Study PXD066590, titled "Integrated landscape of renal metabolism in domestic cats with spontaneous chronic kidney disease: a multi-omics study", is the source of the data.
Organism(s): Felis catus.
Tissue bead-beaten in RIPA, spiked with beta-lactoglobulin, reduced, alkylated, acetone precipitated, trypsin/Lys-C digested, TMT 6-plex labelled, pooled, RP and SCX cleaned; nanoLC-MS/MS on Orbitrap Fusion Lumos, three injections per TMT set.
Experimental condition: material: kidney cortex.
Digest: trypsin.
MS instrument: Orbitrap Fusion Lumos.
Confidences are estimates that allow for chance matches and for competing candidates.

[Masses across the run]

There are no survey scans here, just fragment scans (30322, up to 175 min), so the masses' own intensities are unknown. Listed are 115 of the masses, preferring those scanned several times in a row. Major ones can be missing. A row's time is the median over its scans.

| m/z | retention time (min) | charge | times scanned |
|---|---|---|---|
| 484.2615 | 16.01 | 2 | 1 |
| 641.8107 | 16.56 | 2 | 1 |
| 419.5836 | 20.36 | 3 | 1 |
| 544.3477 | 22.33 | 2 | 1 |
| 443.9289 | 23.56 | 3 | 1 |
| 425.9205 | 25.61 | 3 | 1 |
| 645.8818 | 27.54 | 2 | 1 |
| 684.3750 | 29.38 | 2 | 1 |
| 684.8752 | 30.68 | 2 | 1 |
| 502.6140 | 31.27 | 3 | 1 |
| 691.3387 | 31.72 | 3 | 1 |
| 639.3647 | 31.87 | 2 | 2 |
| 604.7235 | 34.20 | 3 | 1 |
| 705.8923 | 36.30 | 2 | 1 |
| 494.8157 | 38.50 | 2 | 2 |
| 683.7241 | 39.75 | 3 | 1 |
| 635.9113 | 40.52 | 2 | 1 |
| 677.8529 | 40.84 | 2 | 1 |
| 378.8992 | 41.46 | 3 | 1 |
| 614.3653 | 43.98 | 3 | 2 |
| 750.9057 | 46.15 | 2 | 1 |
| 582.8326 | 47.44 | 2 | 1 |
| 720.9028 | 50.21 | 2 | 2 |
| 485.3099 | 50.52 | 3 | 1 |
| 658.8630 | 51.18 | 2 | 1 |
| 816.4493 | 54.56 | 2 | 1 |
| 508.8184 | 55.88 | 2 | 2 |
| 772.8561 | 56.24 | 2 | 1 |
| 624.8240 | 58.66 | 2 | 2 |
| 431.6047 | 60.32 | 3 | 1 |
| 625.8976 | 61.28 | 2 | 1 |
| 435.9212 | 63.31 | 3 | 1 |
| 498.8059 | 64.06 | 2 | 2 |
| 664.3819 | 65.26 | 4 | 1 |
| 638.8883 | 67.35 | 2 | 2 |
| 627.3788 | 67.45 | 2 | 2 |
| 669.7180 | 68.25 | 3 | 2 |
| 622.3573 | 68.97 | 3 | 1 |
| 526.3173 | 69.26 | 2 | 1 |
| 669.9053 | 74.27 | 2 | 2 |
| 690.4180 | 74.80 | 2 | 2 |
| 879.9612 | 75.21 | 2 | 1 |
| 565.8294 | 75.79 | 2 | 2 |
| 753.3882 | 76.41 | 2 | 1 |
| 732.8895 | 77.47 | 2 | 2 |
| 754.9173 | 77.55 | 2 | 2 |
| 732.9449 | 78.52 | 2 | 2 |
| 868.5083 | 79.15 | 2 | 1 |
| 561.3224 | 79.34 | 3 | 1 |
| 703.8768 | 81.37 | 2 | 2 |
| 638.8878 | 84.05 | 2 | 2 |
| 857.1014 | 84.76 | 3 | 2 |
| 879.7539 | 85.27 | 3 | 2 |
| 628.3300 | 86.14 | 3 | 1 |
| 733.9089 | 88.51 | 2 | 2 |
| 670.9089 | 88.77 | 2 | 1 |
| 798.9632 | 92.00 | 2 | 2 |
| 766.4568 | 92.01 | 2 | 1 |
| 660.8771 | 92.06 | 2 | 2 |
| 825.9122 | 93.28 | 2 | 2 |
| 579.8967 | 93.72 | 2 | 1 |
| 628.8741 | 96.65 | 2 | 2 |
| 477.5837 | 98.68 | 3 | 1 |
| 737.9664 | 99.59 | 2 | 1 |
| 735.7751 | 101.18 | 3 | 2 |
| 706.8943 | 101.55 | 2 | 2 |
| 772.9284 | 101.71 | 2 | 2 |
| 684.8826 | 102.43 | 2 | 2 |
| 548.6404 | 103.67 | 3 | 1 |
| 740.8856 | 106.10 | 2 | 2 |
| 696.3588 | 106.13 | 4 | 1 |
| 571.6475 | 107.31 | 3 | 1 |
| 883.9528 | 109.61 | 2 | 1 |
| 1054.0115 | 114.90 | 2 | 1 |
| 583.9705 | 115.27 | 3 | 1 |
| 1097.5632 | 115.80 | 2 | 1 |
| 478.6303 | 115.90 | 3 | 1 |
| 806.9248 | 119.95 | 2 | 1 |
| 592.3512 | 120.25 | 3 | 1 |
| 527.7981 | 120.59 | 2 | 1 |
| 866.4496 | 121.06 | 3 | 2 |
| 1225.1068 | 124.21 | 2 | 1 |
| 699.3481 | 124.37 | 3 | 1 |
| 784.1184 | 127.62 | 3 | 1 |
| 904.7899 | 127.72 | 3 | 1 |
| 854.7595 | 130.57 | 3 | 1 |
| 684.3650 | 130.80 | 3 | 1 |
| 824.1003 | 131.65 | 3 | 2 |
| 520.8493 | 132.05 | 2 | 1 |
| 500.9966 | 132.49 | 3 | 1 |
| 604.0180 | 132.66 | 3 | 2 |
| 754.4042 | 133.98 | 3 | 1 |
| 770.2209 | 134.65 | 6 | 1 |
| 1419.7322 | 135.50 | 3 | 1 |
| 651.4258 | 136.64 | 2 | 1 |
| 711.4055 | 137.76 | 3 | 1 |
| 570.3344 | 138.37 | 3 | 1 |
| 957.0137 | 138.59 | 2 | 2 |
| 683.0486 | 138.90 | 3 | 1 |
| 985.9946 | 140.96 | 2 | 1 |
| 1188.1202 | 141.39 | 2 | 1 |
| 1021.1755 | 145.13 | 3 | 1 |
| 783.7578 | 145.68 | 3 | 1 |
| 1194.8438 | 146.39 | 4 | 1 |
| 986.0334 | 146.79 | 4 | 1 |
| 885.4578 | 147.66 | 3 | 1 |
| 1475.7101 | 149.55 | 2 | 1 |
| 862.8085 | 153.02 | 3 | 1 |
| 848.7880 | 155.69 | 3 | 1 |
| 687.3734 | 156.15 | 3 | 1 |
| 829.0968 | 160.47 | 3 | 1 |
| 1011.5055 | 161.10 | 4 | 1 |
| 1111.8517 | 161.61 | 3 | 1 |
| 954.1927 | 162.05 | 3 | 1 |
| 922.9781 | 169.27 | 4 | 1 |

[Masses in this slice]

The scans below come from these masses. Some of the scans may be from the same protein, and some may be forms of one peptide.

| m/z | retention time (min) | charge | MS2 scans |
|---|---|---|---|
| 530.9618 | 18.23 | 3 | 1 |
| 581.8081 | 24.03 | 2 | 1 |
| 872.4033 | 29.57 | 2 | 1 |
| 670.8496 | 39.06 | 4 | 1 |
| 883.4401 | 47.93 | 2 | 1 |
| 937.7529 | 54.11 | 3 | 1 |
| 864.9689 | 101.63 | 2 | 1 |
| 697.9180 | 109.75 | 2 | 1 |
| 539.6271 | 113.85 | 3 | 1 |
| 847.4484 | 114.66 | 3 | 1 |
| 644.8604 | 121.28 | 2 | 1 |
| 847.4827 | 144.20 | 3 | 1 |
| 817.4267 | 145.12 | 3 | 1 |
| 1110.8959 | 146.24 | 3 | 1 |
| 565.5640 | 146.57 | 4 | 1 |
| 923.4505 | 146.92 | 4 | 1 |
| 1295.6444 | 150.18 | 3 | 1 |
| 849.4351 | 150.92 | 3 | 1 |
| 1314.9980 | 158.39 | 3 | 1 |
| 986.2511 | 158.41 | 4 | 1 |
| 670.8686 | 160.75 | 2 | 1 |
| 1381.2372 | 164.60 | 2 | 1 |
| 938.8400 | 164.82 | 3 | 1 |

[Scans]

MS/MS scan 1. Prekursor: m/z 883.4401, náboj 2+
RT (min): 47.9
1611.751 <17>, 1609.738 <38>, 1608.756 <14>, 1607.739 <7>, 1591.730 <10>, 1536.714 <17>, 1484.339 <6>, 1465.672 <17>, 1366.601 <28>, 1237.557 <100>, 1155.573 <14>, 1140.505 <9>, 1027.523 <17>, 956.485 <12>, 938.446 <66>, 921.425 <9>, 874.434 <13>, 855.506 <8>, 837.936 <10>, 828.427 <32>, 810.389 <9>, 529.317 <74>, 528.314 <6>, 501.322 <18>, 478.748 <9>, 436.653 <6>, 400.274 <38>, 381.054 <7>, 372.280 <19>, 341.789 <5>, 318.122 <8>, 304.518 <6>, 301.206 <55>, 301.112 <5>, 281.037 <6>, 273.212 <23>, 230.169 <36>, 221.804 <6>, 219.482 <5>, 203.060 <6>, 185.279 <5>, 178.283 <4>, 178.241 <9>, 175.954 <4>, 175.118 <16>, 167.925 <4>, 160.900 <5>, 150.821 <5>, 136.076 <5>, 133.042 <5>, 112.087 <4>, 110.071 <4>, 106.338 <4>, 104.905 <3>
Putative peptide: [+229.1629]-AVEPSDQAQYLC[+57.0215]R (0.99)
From: Heparan sulfate proteoglycan 2 (HSPG2, A0ABI8AJ26)
Marked peaks: R-NH3 immonium 112.087, C(cam) immonium 133.042, Y immonium 136.076, y(1) 175.118, whole tag 230.169, a(1) 273.212, b(1) 301.206, y(2)-NH3 318.122, a(2) 372.280, b(2) 400.274, a(3) 501.322, b(3) 529.317, y(6) 810.389, b(6) 828.427, parent-H2O(2+) 874.434, y(7)-NH3 921.425, y(7) 938.446, b(7) 956.485, b(8) 1027.523, y(9) 1140.505, b(9) 1155.573, y(10) 1237.557, y(11) 1366.601, y(12) 1465.672

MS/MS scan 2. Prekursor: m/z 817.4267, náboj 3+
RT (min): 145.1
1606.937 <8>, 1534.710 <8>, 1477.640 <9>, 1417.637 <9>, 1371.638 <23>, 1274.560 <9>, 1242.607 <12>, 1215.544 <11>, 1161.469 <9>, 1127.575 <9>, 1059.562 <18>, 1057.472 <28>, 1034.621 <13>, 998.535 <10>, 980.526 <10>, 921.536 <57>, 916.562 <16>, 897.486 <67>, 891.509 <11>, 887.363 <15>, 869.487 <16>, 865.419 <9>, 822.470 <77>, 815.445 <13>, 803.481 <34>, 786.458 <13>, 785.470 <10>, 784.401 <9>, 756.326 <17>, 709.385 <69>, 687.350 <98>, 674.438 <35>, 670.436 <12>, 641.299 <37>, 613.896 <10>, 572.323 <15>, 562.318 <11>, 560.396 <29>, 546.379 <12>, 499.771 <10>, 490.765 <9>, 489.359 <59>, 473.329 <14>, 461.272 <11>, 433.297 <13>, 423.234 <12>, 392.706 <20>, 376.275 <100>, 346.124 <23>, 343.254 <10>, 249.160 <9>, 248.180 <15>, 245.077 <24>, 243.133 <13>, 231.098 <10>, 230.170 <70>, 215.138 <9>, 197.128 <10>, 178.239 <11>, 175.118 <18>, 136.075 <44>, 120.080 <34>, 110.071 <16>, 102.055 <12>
Putative peptide: [+229.1629]-LNDDPITEDEYLENALK[+229.1629] (0.99)
From: GB1/RHD3-type G domain-containing protein (GBP6, A0ABI7YYN4)
Marked peaks: E immonium 102.055, Y immonium 136.075, int(IT-H2O) 197.128, int(IT) 215.138, whole tag 230.170, int(TE) 231.098, int(LE) 243.133, int(ED) 245.077, b(1) 343.254, int(TED) 346.124, y(1) 376.275, y(2) 489.359, y(3) 560.396, b(3) 572.323, y(4) 674.438, b(4) 687.350, b(5) 784.401, y(5)-H2O 785.470, y(5)-NH3 786.458, y(5) 803.481, a(6) 869.487, b(6) 897.486, y(6) 916.562, b(7)-H2O 980.526, b(7) 998.535, b(8) 1127.575, b(9) 1242.607, b(10) 1371.638, b(11) 1534.710

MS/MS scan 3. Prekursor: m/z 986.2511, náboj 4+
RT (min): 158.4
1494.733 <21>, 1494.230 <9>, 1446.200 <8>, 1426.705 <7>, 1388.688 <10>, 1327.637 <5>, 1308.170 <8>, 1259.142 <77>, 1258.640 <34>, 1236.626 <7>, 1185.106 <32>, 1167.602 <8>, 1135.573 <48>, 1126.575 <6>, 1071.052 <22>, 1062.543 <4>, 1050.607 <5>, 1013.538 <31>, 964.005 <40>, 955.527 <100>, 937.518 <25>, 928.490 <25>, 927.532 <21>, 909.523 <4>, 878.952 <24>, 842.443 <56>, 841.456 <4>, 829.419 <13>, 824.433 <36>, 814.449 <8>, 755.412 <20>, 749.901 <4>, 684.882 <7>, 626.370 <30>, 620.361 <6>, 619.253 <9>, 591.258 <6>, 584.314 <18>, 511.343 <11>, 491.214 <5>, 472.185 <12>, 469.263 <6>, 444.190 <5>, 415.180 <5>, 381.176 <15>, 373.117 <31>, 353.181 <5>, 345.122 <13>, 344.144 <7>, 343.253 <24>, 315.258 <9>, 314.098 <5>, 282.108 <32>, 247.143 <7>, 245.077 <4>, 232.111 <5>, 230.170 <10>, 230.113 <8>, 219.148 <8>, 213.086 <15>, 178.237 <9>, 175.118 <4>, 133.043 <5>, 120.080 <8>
Putative peptide: [+229.1629]-LPADESLPDC[+57.0215]VFVEDVAVVC[+57.0215]EETALITRPGAPSR (0.99)
From: Dimethylargininase (DDAH1, A0ABI7YPM5)
Marked peaks: F immonium 120.080, C(cam) immonium 133.043, y(1) 175.118, int(PD) 213.086, int(VF-CO) 219.148, whole tag 230.170, int(DE) 245.077, int(VF) 247.143, a(1) 315.258, b(1) 343.253, int(VED) 344.144, int(PDC[+57.0215]) 373.117, int(EDVA) 415.180, int(PDC[+57.0215]V) 472.185, int(FVED) 491.214, b(3) 511.343, y(6) 584.314, int(PDC[+57.0215]VF) 619.253, y(12)(2+) 620.361, b(4) 626.370, y(13)(2+) 684.882, b(5) 755.412, a(6) 814.449, b(6)-H2O 824.433, y(15)(2+) 829.419, y(8) 841.456, b(6) 842.443, y(16)(2+) 878.952, a(7) 927.532, y(17)(2+) 928.490, b(7)-H2O 937.518, b(7) 955.527, y(18)(2+) 964.005, y(19)(2+) 1013.538, y(10)-NH3 1050.607, y(20)-NH3(2+) 1062.543, y(20)(2+) 1071.052, y(21)-H2O(2+) 1126.575, y(21)(2+) 1135.573, b(9) 1167.602, y(22)(2+) 1185.106, y(23)(2+) 1258.640, y(23)(2+) iso1 1259.142, y(24)(2+) 1308.170, b(10) 1327.637, b(11) 1426.705, y(27)(2+) 1494.230, y(27)(2+) iso1 1494.733

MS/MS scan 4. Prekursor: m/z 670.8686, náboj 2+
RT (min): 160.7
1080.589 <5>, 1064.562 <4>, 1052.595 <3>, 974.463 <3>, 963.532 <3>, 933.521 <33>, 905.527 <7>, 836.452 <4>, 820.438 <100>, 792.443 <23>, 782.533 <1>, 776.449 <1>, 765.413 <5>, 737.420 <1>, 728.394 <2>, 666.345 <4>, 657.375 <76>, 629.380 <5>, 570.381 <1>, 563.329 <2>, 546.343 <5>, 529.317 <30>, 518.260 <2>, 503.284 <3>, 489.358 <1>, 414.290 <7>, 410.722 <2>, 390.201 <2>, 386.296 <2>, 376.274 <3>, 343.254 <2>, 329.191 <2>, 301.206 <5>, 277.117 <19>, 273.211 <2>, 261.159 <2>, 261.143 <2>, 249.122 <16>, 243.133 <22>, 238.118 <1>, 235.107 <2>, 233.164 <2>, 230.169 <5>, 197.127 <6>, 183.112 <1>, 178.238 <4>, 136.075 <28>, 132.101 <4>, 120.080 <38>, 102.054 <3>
Putative peptide: [+229.1629]-AIDQYIFEL (0.99)
From: Vitamin D-binding protein (GC, A0ABI7XRM3)
Marked peaks: E immonium 102.054, F immonium 120.080, y(1) 132.101, Y immonium 136.075, whole tag 230.169, int(IF-CO) 233.164, y(2)-H2O 243.133, int(FE-CO) 249.122, y(2) 261.143, int(IF) 261.159, a(1) 273.211, int(FE) 277.117, b(1) 301.206, a(2) 386.296, y(3)-H2O 390.201, b(2) 414.290, y(4)-H2O 503.284, b(3) 529.317, a(4) 629.380, b(4) 657.375, y(5)-H2O 666.345, a(5) 792.443, b(5) 820.438, a(6) 905.527, b(6) 933.521, a(7) 1052.595, b(7) 1080.589

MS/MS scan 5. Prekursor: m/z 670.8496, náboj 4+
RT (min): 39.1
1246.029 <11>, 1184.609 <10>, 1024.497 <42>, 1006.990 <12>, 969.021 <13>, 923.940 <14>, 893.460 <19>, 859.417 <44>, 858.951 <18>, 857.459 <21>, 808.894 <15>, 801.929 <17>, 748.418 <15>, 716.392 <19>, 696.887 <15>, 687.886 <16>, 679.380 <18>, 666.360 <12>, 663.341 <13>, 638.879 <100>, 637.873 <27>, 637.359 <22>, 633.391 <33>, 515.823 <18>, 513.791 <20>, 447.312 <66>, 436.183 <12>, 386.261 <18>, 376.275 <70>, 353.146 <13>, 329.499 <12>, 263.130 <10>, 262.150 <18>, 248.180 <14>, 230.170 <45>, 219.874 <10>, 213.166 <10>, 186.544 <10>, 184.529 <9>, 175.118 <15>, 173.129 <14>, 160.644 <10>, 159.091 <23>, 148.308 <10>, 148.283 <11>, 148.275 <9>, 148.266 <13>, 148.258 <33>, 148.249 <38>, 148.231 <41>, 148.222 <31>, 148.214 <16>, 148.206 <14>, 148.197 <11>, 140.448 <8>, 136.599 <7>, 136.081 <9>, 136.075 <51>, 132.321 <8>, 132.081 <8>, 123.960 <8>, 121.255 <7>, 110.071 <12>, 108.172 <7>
Putative peptide: [+229.1629]-DQTVK[+229.1629]ENTGGNNSEDWAK[+229.1629] (0.99)
From: Serotransferrin (TF, A0ABI7XZV6)
Marked peaks: W immonium 159.091, whole tag 230.170, y(1) 376.275, y(2) 447.312, b(5)(2+) 515.823, y(3) 633.391, b(7)(2+) 637.359, b(8)-NH3(2+) 679.380, b(8)(2+) 687.886, b(9)(2+) 716.392, y(4) 748.418, b(11)(2+) 801.929, b(12)(2+) 858.951, b(13)-H2O(2+) 893.460, b(15)(2+) 1024.497

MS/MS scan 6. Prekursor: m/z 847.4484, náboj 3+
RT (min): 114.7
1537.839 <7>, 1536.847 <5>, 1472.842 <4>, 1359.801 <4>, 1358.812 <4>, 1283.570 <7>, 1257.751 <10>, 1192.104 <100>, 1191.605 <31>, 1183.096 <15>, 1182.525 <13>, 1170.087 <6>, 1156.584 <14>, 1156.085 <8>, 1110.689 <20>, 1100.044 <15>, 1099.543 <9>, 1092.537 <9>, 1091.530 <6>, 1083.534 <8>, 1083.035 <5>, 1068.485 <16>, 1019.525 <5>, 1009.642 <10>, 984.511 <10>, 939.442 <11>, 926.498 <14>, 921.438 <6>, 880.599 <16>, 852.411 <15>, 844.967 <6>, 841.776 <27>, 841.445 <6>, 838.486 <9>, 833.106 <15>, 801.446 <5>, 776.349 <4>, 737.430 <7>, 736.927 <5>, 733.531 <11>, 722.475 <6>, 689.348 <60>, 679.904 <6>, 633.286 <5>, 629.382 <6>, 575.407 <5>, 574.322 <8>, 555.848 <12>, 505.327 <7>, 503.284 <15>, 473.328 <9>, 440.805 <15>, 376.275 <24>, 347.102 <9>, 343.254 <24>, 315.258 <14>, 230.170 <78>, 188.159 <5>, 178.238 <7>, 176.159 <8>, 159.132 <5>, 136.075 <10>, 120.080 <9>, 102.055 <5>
Putative peptide: [+229.1629]-LC[+57.0215]ADYSENTFTEFK[+229.1629]K[+229.1629] (0.99)
From: Vitamin D-binding protein (GC, A0ABI7XRM3)
Marked peaks: E immonium 102.055, F immonium 120.080, Y immonium 136.075, whole tag 230.170, a(1) 315.258, b(1) 343.254, int(C[+57.0215]AD) 347.102, y(1) 376.275, y(3)(2+) 440.805, b(2) 503.284, y(4)(2+) 505.327, y(5)(2+) 555.848, b(3) 574.322, y(6)(2+) 629.382, y(7)(2+) 679.904, b(4) 689.348, y(2) 733.531, y(8)(2+) 736.927, y(8)(2+) iso1 737.430, y(9)(2+) 801.446, parent-H2O(3+) 841.445, parent-NH3(3+) 841.776, y(10)(2+) 844.967, b(5) 852.411, y(3) 880.599, b(6)-H2O 921.438, y(11)(2+) 926.498, b(6) 939.442, y(4) 1009.642, y(13)(2+) 1019.525, b(7) 1068.485, b(14)(2+) 1083.035, b(14)(2+) iso1 1083.534, y(14)(2+) 1099.543, y(14)(2+) iso1 1100.044, y(5) 1110.689, b(8) 1182.525, y(6) 1257.751, b(9) 1283.570, y(7) 1358.812, y(7) iso1 1359.801, y(8) 1472.842

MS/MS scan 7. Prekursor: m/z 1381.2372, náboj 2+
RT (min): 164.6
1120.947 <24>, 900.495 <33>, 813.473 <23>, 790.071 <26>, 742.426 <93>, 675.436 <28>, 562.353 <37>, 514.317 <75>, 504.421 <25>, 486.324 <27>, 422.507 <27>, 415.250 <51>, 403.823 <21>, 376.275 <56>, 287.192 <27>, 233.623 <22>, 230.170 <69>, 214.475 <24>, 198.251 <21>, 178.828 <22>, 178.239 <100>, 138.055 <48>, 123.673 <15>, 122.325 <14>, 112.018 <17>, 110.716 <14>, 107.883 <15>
Putative peptide: [+229.1629]-GQVIDASMVEGTAYLSSFLWK[+229.1629] isolated at M+1 (0.90)
From: Alpha-methylacyl-CoA racemase (SLC45A2, A0ABI7Y157)
Marked peaks: whole tag 230.170, b(1) 287.192, y(1) 376.275, b(2) 415.250, a(3) 486.324, b(3) 514.317, y(2) 562.353, y(3) 675.436, b(5) 742.426, b(7) 900.495

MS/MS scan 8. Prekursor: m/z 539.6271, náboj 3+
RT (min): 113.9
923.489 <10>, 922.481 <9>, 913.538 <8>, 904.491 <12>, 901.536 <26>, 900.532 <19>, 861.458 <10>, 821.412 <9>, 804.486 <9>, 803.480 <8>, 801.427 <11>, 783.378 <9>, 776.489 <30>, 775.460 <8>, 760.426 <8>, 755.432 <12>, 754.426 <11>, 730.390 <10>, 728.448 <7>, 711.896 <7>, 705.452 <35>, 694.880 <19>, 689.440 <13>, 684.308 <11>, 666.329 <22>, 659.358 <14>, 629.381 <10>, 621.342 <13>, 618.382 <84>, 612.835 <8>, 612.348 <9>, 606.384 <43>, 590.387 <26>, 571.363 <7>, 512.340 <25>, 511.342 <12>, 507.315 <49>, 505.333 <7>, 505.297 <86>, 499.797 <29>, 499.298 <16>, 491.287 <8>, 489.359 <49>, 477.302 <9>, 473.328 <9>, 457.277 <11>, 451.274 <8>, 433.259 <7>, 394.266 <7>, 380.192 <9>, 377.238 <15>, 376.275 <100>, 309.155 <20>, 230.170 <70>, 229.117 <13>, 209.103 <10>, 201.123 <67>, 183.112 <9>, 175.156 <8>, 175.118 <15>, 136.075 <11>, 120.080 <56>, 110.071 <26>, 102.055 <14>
Putative peptide: DLFQEAHAVVMK[+229.1629] (0.99)
From: glutathione transferase (A0ABI7ZEY2)
Marked peaks: E immonium 102.055, H immonium 110.071, F immonium 120.080, a(2) 201.123, b(2) 229.117, whole tag 230.170, y(1) 376.275, y(6)(2+) 457.277, y(2) 507.315, y(3) 606.384, y(9)-NH3(2+) 612.835, y(9)(2+) 621.342, y(10)(2+) 694.880, y(4) 705.452, y(5) 776.489

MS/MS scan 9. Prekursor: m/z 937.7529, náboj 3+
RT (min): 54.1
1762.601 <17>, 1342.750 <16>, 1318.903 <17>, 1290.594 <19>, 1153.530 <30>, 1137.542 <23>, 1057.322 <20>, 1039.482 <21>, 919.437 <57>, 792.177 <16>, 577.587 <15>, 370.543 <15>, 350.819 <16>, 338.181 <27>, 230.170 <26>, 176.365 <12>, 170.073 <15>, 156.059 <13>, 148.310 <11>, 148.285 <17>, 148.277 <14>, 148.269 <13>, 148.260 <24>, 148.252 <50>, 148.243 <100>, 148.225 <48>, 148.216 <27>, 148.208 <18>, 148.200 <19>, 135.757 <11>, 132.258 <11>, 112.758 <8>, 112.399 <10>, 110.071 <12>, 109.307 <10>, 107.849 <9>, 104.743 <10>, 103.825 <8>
Putative peptide: [+229.1629]-VC[+57.0215]TEAEFAC[+57.0215]HSHNEC[+57.0215]VALEYR (0.90)
From: Heparan sulfate proteoglycan 2 (HSPG2, A0ABI8AJ26)
Marked peaks: H immonium 110.071, whole tag 230.170, y(2) 338.181, b(6) 919.437, y(8) 1039.482, b(8) 1137.542, y(9) 1153.530, y(10) 1290.594

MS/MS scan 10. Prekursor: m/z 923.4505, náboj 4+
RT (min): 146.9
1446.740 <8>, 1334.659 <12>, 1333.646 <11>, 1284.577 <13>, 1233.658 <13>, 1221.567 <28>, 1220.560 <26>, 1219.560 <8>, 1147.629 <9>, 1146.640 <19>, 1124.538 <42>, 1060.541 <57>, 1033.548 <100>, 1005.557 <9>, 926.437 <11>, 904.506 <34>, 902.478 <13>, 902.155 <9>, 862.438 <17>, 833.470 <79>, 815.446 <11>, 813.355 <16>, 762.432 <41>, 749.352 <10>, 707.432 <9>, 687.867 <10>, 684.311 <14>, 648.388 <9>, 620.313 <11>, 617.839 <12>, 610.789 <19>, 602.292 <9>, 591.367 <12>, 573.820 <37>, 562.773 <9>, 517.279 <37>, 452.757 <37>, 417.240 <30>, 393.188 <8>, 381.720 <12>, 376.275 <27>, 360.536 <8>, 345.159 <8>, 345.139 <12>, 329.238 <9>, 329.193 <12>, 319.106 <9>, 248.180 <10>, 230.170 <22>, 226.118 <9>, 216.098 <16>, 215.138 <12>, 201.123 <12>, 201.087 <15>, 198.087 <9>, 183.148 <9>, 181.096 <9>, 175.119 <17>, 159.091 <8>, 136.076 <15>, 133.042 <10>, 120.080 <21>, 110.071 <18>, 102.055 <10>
Putative peptide: [+229.1629]-VVYGGGAAEISC[+57.0215]ALAVSQEADQC[+57.0215]PTLEQYAM[+15.9949]R isolated at M+1 (0.85)
From: T-complex protein 1 subunit epsilon (CCT5, A0ABI7YZ56)
Marked peaks: E immonium 102.055, C(cam) immonium 133.042, Y immonium 136.076, y(1) 175.119, int(SQ-H2O) 198.087, int(AE) 201.087, int(IS) 201.123, int(TL) 215.138, int(SQ) 216.098, whole tag 230.170, int(SC[+57.0215]A) 319.106, y(3)-CH4SO 329.193, b(1) 329.238, int(SQE) 345.139, int(C[+57.0215]AL) 345.159, y(3) 393.188, y(9)(2+) 562.773, b(3) 591.367, y(5)-CH4SO 620.313, b(4) 648.388, y(5) 684.311, y(6)-CH4SO 749.352, b(6) 762.432, y(6) 813.355, b(7) 833.470, y(7)-CH4SO 862.438, b(8) 904.506, y(7) 926.437, a(9) 1005.557, b(9) 1033.548, y(9)-CH4SO 1060.541, y(9) 1124.538, b(10) 1146.640, b(10) iso1 1147.629, y(10)-CH4SO 1220.560, y(10)-CH4SO iso1 1221.567, b(11) 1233.658, y(10) 1284.577

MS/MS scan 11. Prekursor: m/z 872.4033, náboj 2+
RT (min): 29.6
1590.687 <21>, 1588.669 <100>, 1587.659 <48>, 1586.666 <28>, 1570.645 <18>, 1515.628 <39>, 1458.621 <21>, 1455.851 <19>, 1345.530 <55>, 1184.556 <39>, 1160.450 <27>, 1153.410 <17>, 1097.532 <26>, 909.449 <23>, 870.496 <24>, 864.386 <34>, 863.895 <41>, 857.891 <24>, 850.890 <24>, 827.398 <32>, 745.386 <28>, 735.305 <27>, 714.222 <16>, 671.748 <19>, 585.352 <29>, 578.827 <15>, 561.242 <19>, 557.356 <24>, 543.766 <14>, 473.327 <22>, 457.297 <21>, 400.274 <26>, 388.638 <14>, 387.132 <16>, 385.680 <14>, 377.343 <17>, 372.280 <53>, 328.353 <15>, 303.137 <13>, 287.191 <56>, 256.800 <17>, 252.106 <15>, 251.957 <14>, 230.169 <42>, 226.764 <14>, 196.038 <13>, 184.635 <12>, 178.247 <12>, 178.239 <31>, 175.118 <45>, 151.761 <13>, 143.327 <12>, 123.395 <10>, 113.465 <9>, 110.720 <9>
Putative peptide: [+229.1629]-GIGQC[+57.0215]YTSSPC[+57.0215]ER (0.99)
From: Heparan sulfate proteoglycan 2 (HSPG2, A0ABI8AJ26)
Marked peaks: y(1) 175.118, whole tag 230.169, b(1) 287.191, a(2) 372.280, int(PC[+57.0215]E) 387.132, b(2) 400.274, b(3) 457.297, a(4) 557.356, y(4) 561.242, b(4) 585.352, y(6) 735.305, b(5) 745.386

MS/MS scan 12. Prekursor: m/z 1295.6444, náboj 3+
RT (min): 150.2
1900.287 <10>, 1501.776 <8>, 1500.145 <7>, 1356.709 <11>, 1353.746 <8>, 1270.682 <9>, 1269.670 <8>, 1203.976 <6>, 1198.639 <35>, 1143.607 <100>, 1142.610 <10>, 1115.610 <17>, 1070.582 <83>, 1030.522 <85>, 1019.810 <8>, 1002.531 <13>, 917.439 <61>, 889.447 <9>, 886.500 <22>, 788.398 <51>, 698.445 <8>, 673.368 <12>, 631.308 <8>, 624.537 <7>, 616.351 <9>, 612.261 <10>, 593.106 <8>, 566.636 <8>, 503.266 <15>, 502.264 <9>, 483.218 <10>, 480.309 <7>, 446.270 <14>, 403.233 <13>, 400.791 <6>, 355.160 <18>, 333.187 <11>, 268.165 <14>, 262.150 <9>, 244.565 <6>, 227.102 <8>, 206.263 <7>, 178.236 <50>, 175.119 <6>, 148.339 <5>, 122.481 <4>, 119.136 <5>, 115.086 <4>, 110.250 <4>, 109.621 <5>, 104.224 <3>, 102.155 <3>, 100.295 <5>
Putative peptide: [+229.1629]-EGSLGDELLPLGYAEPEQQEGSSAGAPSPTLELASR (0.90)
From: BTB domain-containing protein (KCTD12, A0ABI7WJX0)
Marked peaks: y(1) 175.119, int(EP) 227.102, y(2) 262.150, int(PLG) 268.165, y(3) 333.187, int(PEQ) 355.160, y(4) 446.270, int(PEQQ) 483.218, int(PLGYA) 502.264, b(3) 503.266, int(PEQQE) 612.261, b(4) 616.351, int(PLGYAE) 631.308, b(5) 673.368, b(6) 788.398, y(8) 886.500, a(7) 889.447, b(7) 917.439, a(8) 1002.531, b(8) 1030.522, y(10) 1070.582, a(9) 1115.610, b(9) 1143.607, y(12) 1198.639, y(13) 1269.670, y(13) iso1 1270.682, b(11) 1353.746, y(14) 1356.709

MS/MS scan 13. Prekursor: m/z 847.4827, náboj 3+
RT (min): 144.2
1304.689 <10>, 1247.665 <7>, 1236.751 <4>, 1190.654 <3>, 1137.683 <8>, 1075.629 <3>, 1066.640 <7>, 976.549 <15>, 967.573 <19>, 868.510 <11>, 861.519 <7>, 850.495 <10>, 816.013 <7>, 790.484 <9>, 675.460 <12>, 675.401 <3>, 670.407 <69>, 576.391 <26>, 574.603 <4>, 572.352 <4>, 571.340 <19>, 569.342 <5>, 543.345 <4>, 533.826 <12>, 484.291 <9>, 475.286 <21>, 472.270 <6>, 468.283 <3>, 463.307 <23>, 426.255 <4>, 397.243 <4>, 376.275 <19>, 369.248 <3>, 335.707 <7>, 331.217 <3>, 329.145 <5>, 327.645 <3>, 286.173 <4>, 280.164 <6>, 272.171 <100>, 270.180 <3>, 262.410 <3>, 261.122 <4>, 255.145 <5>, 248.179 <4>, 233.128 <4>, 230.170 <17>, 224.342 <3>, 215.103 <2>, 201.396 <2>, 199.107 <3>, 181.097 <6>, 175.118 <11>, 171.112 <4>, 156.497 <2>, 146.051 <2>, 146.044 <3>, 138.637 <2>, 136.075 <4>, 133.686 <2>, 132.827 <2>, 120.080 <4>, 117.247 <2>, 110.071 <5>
Putative peptide: [+229.1629]-QNVVPTVVAVGGDVDADVLSK[+229.1629] (0.99)
From: VWFA domain-containing protein (COL6A2, A0ABI8AFK9)
Marked peaks: int(VA) 171.112, int(PT-H2O) 181.097, int(PT) 199.107, int(DV) 215.103, whole tag 230.170, int(VVA) 270.180, int(VGGD) 329.145, int(VVAV) 369.248, y(1) 376.275, int(VVPT) 397.243, y(2) 463.307, int(PTVVA) 468.283, b(2) 472.270, a(3) 543.345, b(3) 571.340, b(3) iso1 572.352, y(3) 576.391, b(4) 670.407, y(4) 675.460, y(5) 790.484, b(6)-H2O 850.495, y(6) 861.519, b(6) 868.510, b(7) 967.573, y(7) 976.549, b(8) 1066.640, y(8) 1075.629, b(9) 1137.683, y(9) 1190.654, b(10) 1236.751, y(10) 1247.665, y(11) 1304.689

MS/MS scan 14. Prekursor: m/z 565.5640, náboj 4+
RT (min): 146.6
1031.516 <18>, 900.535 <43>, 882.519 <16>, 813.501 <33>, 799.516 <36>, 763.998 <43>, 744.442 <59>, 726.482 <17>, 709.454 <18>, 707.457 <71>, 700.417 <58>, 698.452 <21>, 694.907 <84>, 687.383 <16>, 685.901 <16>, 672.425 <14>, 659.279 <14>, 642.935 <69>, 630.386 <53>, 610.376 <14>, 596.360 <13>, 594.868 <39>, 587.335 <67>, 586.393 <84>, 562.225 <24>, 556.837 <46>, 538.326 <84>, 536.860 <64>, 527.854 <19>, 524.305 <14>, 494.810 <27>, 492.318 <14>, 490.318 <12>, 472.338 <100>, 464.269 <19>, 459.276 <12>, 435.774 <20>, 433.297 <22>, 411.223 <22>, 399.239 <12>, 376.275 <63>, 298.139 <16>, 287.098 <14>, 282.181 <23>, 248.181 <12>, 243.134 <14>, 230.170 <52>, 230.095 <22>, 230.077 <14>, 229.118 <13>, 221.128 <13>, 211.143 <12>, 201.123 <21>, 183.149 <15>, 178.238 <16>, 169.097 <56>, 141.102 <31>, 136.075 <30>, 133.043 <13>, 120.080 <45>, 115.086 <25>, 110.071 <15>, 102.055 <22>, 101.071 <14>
Putative peptide: NDGFQPLVEALSYVPRPK[+229.1629] (0.99)
From: Carbonic anhydrase (CA4, A0ABI7XS31)
Marked peaks: Q immonium 101.071, E immonium 102.055, F immonium 120.080, Y immonium 136.075, b(2) 230.077, whole tag 230.170, b(3) 287.098, y(1) 376.275, y(6)(2+) 494.810, y(7)(2+) 538.326, b(5) 562.225, y(8)(2+) 594.868, y(9)(2+) 630.386, b(6) 659.279, y(10)-H2O(2+) 685.901, y(10)(2+) 694.907, y(4)-NH3 709.454, y(4) 726.482, y(11)(2+) 744.442

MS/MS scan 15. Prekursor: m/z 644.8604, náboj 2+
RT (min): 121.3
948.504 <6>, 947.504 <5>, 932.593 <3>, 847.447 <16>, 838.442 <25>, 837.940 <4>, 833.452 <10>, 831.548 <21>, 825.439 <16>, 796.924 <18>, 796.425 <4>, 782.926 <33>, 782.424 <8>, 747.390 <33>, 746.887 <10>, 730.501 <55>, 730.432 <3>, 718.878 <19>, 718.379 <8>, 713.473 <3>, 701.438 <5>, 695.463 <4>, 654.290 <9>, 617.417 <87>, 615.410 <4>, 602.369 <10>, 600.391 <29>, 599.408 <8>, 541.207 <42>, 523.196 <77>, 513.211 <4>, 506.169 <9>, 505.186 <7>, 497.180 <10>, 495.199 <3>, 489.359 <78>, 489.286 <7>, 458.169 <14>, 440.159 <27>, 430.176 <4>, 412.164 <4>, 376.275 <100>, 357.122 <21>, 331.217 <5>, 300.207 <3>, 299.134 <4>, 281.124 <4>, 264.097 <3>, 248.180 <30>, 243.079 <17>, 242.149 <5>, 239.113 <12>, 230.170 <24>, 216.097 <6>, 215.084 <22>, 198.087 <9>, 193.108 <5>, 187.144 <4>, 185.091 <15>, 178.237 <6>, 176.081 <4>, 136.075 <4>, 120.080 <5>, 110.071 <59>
Putative peptide: none found

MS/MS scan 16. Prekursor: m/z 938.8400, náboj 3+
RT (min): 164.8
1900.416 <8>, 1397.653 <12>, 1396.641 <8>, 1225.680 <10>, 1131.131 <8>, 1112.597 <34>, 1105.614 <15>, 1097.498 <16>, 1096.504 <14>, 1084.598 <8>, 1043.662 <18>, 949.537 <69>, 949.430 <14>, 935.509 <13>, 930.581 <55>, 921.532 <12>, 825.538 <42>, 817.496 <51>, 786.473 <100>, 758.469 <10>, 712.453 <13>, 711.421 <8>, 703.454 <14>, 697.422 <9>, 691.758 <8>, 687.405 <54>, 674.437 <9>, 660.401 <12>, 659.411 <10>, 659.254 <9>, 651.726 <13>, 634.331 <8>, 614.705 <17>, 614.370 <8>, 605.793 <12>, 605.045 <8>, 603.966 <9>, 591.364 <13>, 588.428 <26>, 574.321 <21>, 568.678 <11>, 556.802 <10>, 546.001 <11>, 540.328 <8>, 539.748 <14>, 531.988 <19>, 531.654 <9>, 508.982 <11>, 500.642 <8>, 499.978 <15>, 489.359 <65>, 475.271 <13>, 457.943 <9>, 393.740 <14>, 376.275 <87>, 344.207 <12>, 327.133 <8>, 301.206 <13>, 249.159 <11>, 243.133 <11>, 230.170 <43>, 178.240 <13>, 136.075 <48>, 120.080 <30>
Putative peptide: [+229.1629]-AC[+57.0215]IIVYYIEDDGEIINDVLK[+229.1629] isolated at M+1 (0.99)
From: CD109 molecule (CD109, A0ABI7YNB8)
Marked peaks: Y immonium 136.075, whole tag 230.170, int(IE) 243.133, b(1) 301.206, int(YY) 327.133, y(1) 376.275, y(2) 489.359, b(3) 574.321, y(3) 588.428, a(4) 659.411, b(4) 687.405, y(4) 703.454, a(5) 758.469, b(5) 786.473, y(5) 817.496, a(6) 921.532, y(6) 930.581, b(6) 949.537, y(7) 1043.662, a(7) 1084.598, b(7) 1112.597, b(8) 1225.680

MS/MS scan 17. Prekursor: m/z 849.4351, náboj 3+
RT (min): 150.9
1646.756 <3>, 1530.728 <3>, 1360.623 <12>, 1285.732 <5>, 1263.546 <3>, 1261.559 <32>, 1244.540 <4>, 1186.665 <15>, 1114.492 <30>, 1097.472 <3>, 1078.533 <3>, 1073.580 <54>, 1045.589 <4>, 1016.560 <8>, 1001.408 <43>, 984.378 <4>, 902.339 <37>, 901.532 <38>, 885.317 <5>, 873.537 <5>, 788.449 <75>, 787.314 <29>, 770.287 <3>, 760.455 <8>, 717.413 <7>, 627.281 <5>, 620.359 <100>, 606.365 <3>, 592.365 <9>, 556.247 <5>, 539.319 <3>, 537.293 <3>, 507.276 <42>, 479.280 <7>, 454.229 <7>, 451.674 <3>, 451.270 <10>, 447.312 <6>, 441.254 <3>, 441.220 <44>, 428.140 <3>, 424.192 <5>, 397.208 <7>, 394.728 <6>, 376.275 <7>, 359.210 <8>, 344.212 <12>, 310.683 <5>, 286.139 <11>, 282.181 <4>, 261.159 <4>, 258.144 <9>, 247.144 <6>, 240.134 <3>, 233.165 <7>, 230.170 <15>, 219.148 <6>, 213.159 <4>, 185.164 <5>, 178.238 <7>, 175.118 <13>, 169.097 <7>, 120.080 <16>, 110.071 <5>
Putative peptide: [+229.1629]-NYLPAIN[+0.9840]GIVFLVDC[+57.0215]ADHER (0.40)
From: small monomeric GTPase (SAR1B, A0ABI7ZJK9), if the peptide is right
Marked peaks: H immonium 110.071, F immonium 120.080, int(PA) 169.097, y(1) 175.118, int(IV-CO) 185.164, int(IV) 213.159, int(VF-CO) 219.148, whole tag 230.170, int(FL-CO) 233.165, int(VF) 247.144, int(FL) 261.159, int(LPA) 282.181, int(IN[+0.9840]G) 286.139, b(1) 344.212, int(PAIN[+0.9840]) 397.208, y(3)-NH3 424.192, y(3) 441.220, y(7)(2+) 451.674, int(PAIN[+0.9840]G) 454.229, a(2) 479.280, b(2) 507.276, y(4) 556.247, a(3) 592.365, b(3) 620.359, y(5) 627.281, b(4) 717.413, a(5) 760.455, y(6)-NH3 770.287, y(6) 787.314, b(5) 788.449, a(6) 873.537, y(7)-NH3 885.317, b(6) 901.532, y(7) 902.339, y(8)-NH3 984.378, y(8) 1001.408, b(7) 1016.560, a(8) 1045.589, b(8) 1073.580, y(9)-NH3 1097.472, y(9) 1114.492, b(9) 1186.665, y(10)-NH3 1244.540, y(10) 1261.559, b(10) 1285.732, y(11) 1360.623, y(13) 1530.728

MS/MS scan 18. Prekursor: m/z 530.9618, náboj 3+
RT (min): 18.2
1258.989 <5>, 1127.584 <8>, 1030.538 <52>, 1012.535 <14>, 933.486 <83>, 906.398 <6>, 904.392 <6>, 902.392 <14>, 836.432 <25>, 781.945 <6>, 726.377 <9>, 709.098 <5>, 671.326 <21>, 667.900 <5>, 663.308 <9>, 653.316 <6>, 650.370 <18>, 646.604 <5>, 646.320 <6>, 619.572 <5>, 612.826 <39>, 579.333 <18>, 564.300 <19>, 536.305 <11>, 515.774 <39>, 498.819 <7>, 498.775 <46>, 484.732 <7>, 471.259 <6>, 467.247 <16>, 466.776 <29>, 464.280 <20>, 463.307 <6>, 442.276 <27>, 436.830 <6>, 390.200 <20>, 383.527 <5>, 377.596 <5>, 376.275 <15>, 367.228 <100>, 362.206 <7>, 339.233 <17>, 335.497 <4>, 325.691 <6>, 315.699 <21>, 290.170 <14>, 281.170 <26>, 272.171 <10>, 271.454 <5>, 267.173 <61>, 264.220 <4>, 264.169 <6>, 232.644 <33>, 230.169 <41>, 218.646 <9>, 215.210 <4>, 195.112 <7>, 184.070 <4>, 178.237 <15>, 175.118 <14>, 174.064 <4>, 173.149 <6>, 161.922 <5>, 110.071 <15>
Putative peptide: [+229.1629]-HPPPPGEAHAVPR (0.99)
From: Reverse transcriptase domain-containing protein (A0ABI7WDX7)
Marked peaks: H immonium 110.071, y(1) 175.118, int(PP) 195.112, whole tag 230.169, b(2)(2+) 232.644, y(2) 272.171, b(3)(2+) 281.170, y(5)(2+) 290.170, y(6)(2+) 325.691, a(1) 339.233, b(1) 367.228, y(4) 442.276, b(2) 464.280, y(9)(2+) 467.247, b(7)(2+) 471.259, y(10)(2+) 515.774, y(11)(2+) 564.300, y(5) 579.333, y(12)(2+) 612.826, y(6) 650.370, y(8) 836.432, y(9) 933.486, b(8) 1012.535, y(10) 1030.538, y(11) 1127.584

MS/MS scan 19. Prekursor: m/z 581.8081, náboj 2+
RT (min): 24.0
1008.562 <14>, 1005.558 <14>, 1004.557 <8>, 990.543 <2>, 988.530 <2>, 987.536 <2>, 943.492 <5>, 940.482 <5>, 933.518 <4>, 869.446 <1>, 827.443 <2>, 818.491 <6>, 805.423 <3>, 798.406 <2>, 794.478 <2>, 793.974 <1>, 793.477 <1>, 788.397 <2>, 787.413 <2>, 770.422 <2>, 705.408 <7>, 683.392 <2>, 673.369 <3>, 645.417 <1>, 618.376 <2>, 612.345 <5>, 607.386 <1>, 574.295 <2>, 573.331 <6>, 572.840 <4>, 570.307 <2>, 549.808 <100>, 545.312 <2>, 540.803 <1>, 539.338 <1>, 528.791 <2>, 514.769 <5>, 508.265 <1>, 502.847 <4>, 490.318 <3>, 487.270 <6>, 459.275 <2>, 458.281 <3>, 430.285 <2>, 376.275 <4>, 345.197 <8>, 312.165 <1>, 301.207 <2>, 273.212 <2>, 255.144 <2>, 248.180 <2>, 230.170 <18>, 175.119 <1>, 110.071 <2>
Putative peptide: [+229.1629]-DISQMSPR (0.90)
From: Diacylglycerol kinase (DGKK, A0ABI7W8I6)
Marked peaks: y(1) 175.119, whole tag 230.170, y(2)-NH3 255.144, b(1) 345.197, a(2) 430.285, b(2) 458.281, b(3) 545.312, b(4) 673.369

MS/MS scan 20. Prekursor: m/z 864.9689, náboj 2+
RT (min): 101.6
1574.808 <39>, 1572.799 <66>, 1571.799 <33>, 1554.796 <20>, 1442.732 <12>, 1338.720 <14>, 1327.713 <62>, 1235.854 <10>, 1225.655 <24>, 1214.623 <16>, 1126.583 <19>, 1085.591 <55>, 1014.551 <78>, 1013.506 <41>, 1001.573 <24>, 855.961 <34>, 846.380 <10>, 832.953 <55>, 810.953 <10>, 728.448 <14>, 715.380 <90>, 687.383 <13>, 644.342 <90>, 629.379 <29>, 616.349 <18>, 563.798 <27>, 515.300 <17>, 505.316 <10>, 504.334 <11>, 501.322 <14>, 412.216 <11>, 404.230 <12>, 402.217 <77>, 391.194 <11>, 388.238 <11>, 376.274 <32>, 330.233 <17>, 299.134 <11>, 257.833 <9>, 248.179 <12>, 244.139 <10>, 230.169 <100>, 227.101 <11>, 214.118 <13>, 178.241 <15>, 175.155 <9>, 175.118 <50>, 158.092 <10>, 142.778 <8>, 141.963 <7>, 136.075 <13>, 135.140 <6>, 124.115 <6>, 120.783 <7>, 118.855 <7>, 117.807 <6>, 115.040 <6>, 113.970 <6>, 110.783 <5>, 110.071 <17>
Putative peptide: [+229.1629]-GDLEAPSNLVISER (0.99)
From: Collagen type XII alpha 1 chain (COL12A1, A0ABI7XGY5)
Marked peaks: y(1)-NH3 158.092, y(1) 175.118, whole tag 230.169, int(PSN) 299.134, y(3) 391.194, b(2) 402.217, int(PSNL) 412.216, b(3) 515.300, a(4) 616.349, b(4) 644.342, a(5) 687.383, b(5) 715.380, parent-H2O(2+) 855.961, b(8) 1013.506, y(9) 1014.551, y(10) 1085.591, b(9) 1126.583, y(11) 1214.623, b(10) 1225.655, y(12) 1327.713, y(13) 1442.732, b(13) 1554.796

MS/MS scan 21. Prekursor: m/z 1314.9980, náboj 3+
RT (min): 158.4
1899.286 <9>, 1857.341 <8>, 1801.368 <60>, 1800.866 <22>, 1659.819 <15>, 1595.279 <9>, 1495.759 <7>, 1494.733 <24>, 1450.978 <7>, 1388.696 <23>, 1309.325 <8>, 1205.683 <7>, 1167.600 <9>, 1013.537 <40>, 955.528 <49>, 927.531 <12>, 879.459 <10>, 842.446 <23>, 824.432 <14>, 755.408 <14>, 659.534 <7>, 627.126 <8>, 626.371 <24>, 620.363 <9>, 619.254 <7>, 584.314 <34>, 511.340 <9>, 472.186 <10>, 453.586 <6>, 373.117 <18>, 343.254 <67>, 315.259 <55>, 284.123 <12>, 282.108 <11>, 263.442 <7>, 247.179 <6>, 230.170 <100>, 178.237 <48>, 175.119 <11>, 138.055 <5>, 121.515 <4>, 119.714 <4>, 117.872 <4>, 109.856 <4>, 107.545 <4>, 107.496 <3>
Putative peptide: [+229.1629]-LPADESLPDC[+57.0215]VFVEDVAVVC[+57.0215]EETALITRPGAPSR isolated at M+1 (0.35)
From: Dimethylargininase (DDAH1, A0ABI7YPM5), if the peptide is right
Marked peaks: y(1) 175.119, whole tag 230.170, int(PAD) 284.123, a(1) 315.259, b(1) 343.254, int(PDC[+57.0215]) 373.117, int(PDC[+57.0215]V) 472.186, b(3) 511.340, y(6) 584.314, int(PDC[+57.0215]VF) 619.254, y(12)(2+) 620.363, b(4) 626.371, b(5) 755.408, b(6)-H2O 824.432, b(6) 842.446, a(7) 927.531, b(7) 955.528, y(19)(2+) 1013.537, b(9) 1167.600

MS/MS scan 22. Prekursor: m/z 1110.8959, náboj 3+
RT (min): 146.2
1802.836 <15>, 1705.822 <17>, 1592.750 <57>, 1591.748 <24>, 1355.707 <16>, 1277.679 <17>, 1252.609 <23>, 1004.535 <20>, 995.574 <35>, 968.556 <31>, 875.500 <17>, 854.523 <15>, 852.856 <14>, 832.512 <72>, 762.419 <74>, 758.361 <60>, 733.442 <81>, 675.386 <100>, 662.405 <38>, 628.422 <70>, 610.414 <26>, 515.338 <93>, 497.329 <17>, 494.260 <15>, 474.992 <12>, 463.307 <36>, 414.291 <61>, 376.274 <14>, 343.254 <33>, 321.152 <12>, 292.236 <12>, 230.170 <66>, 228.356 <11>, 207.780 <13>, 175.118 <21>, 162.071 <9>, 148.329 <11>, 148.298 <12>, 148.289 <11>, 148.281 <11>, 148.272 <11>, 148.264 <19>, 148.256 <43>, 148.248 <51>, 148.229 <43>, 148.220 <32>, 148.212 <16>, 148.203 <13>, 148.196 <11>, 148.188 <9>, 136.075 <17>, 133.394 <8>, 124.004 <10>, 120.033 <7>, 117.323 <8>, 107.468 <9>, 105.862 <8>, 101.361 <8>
Putative peptide: [+229.1629]-VSVFAVYSSGEGEPLN[+0.9840]GEATTELSPDSK[+229.1629] isolated at M+1 (0.90)
From: Collagen type XII alpha 1 chain (COL12A1, A0ABI7XGY5)
Marked peaks: Y immonium 136.075, whole tag 230.170, y(1) 376.274, y(2) 463.307, y(7)-NH3(2+) 494.260, b(3)-H2O 497.329, b(3) 515.338, b(4) 662.405, y(4) 675.386, b(5) 733.442, y(5) 762.419, b(6) 832.512, y(6) 875.500, b(7) 995.574, y(7) 1004.535, y(10) 1277.679, b(11) 1355.707

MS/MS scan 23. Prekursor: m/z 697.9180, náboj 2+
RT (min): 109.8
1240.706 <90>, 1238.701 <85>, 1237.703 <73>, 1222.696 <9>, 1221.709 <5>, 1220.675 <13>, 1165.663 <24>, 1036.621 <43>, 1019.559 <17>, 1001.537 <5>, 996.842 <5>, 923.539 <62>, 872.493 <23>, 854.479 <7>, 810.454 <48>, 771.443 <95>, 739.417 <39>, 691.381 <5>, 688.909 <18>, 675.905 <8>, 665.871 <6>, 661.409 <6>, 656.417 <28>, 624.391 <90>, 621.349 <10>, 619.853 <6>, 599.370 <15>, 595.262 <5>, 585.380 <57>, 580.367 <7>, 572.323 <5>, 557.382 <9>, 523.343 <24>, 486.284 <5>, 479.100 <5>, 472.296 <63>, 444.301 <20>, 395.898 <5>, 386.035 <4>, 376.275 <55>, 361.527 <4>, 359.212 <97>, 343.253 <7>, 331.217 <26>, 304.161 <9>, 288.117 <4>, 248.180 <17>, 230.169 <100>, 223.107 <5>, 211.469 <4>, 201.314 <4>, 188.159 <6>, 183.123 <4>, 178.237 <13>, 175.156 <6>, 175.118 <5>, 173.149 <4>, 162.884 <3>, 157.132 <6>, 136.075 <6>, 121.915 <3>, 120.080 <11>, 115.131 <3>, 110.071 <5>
Putative peptide: [+229.1629]-EILADTFK[+229.1629] (0.99)
From: Dimethylargininase (DDAH1, A0ABI7YPM5)
Marked peaks: F immonium 120.080, whole tag 230.169, int(ADT) 288.117, a(1) 331.217, b(1) 359.212, y(1) 376.275, a(2) 444.301, b(2) 472.296, y(2) 523.343, a(3) 557.382, b(3) 585.380, y(3) 624.391, b(4) 656.417, parent-H2O(2+) 688.909, y(4) 739.417, b(5) 771.443, y(5) 810.454, b(6)-H2O 854.479, b(6) 872.493, y(6) 923.539, b(7) 1019.559, y(7) 1036.621

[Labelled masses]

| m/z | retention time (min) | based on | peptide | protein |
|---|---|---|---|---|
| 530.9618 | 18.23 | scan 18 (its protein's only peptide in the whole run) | [+229.1629]-HPPPPGEAHAVPR | Reverse transcriptase domain-containing protein (A0ABI7WDX7) (rests on one peptide) |
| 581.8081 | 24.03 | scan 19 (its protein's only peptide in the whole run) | [+229.1629]-DISQMSPR | DGKK (rests on one peptide) |
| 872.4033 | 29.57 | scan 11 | [+229.1629]-GIGQC[+57.0215]YTSSPC[+57.0215]ER | HSPG2 |
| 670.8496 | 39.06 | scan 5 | [+229.1629]-DQTVK[+229.1629]ENTGGNNSEDWAK[+229.1629] | Serotransferrin (A0ABI7XZV6) |
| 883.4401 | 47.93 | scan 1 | [+229.1629]-AVEPSDQAQYLC[+57.0215]R | HSPG2 |
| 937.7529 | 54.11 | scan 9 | [+229.1629]-VC[+57.0215]TEAEFAC[+57.0215]HSHNEC[+57.0215]VALEYR | HSPG2 |
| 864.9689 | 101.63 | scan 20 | [+229.1629]-GDLEAPSNLVISER | COL12A1 |
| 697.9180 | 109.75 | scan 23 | [+229.1629]-EILADTFK[+229.1629] | DDAH1 |
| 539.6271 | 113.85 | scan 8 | DLFQEAHAVVMK[+229.1629] | glutathione transferase (A0ABI7ZEY2) |
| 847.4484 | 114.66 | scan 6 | [+229.1629]-LC[+57.0215]ADYSENTFTEFK[+229.1629]K[+229.1629] | Vitamin D-binding protein (A0ABI7XRM3) |
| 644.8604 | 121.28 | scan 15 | not assigned | - |
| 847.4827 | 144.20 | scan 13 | [+229.1629]-QNVVPTVVAVGGDVDADVLSK[+229.1629] | COL6A2 |
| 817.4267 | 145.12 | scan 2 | [+229.1629]-LNDDPITEDEYLENALK[+229.1629] | GBP6 |
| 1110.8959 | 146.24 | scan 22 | [+229.1629]-VSVFAVYSSGEGEPLN[+0.9840]GEATTELSPDSK[+229.1629] isolated at M+1 | COL12A1 |
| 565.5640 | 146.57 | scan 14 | NDGFQPLVEALSYVPRPK[+229.1629] | CA4 |
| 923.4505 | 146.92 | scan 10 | [+229.1629]-VVYGGGAAEISC[+57.0215]ALAVSQEADQC[+57.0215]PTLEQYAM[+15.9949]R isolated at M+1 | CCT5 |
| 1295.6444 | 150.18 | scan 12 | [+229.1629]-EGSLGDELLPLGYAEPEQQEGSSAGAPSPTLELASR | KCTD12 |
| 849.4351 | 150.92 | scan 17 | [+229.1629]-NYLPAIN[+0.9840]GIVFLVDC[+57.0215]ADHER (only a guess) | SAR1B, if the peptide is right |
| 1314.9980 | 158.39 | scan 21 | [+229.1629]-LPADESLPDC[+57.0215]VFVEDVAVVC[+57.0215]EETALITRPGAPSR isolated at M+1 (only a guess) | DDAH1, if the peptide is right |
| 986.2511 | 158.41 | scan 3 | [+229.1629]-LPADESLPDC[+57.0215]VFVEDVAVVC[+57.0215]EETALITRPGAPSR | DDAH1 |
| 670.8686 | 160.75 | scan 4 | [+229.1629]-AIDQYIFEL | Vitamin D-binding protein (A0ABI7XRM3) |
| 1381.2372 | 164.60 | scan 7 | [+229.1629]-GQVIDASMVEGTAYLSSFLWK[+229.1629] isolated at M+1 | SLC45A2 |
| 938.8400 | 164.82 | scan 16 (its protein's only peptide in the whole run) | [+229.1629]-AC[+57.0215]IIVYYIEDDGEIINDVLK[+229.1629] isolated at M+1 | CD109 (rests on one peptide) |

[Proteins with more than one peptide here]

- Scans 1, 9 and 11: 3 peptides of Heparan sulfate proteoglycan 2 (HSPG2, A0ABI8AJ26). These scans cover residues 193-213, 1917-1929 and 4109-4121 of its 4402 residues.
- Scans 3 and 23: 2 peptides of Dimethylargininase (DDAH1, A0ABI7YPM5). These scans cover residues 65-98 and 152-159 of its 374 residues. Scan 21 may belong here too.
- Scans 4 and 6: 2 peptides of Vitamin D-binding protein (GC, A0ABI7XRM3). These scans cover residues 342-350 and 406-420 of its 474 residues.
- Scans 20 and 22: 2 peptides of Collagen type XII alpha 1 chain (COL12A1, A0ABI7XGY5). These scans cover residues 973-1000 and 1383-1396 of its 3062 residues.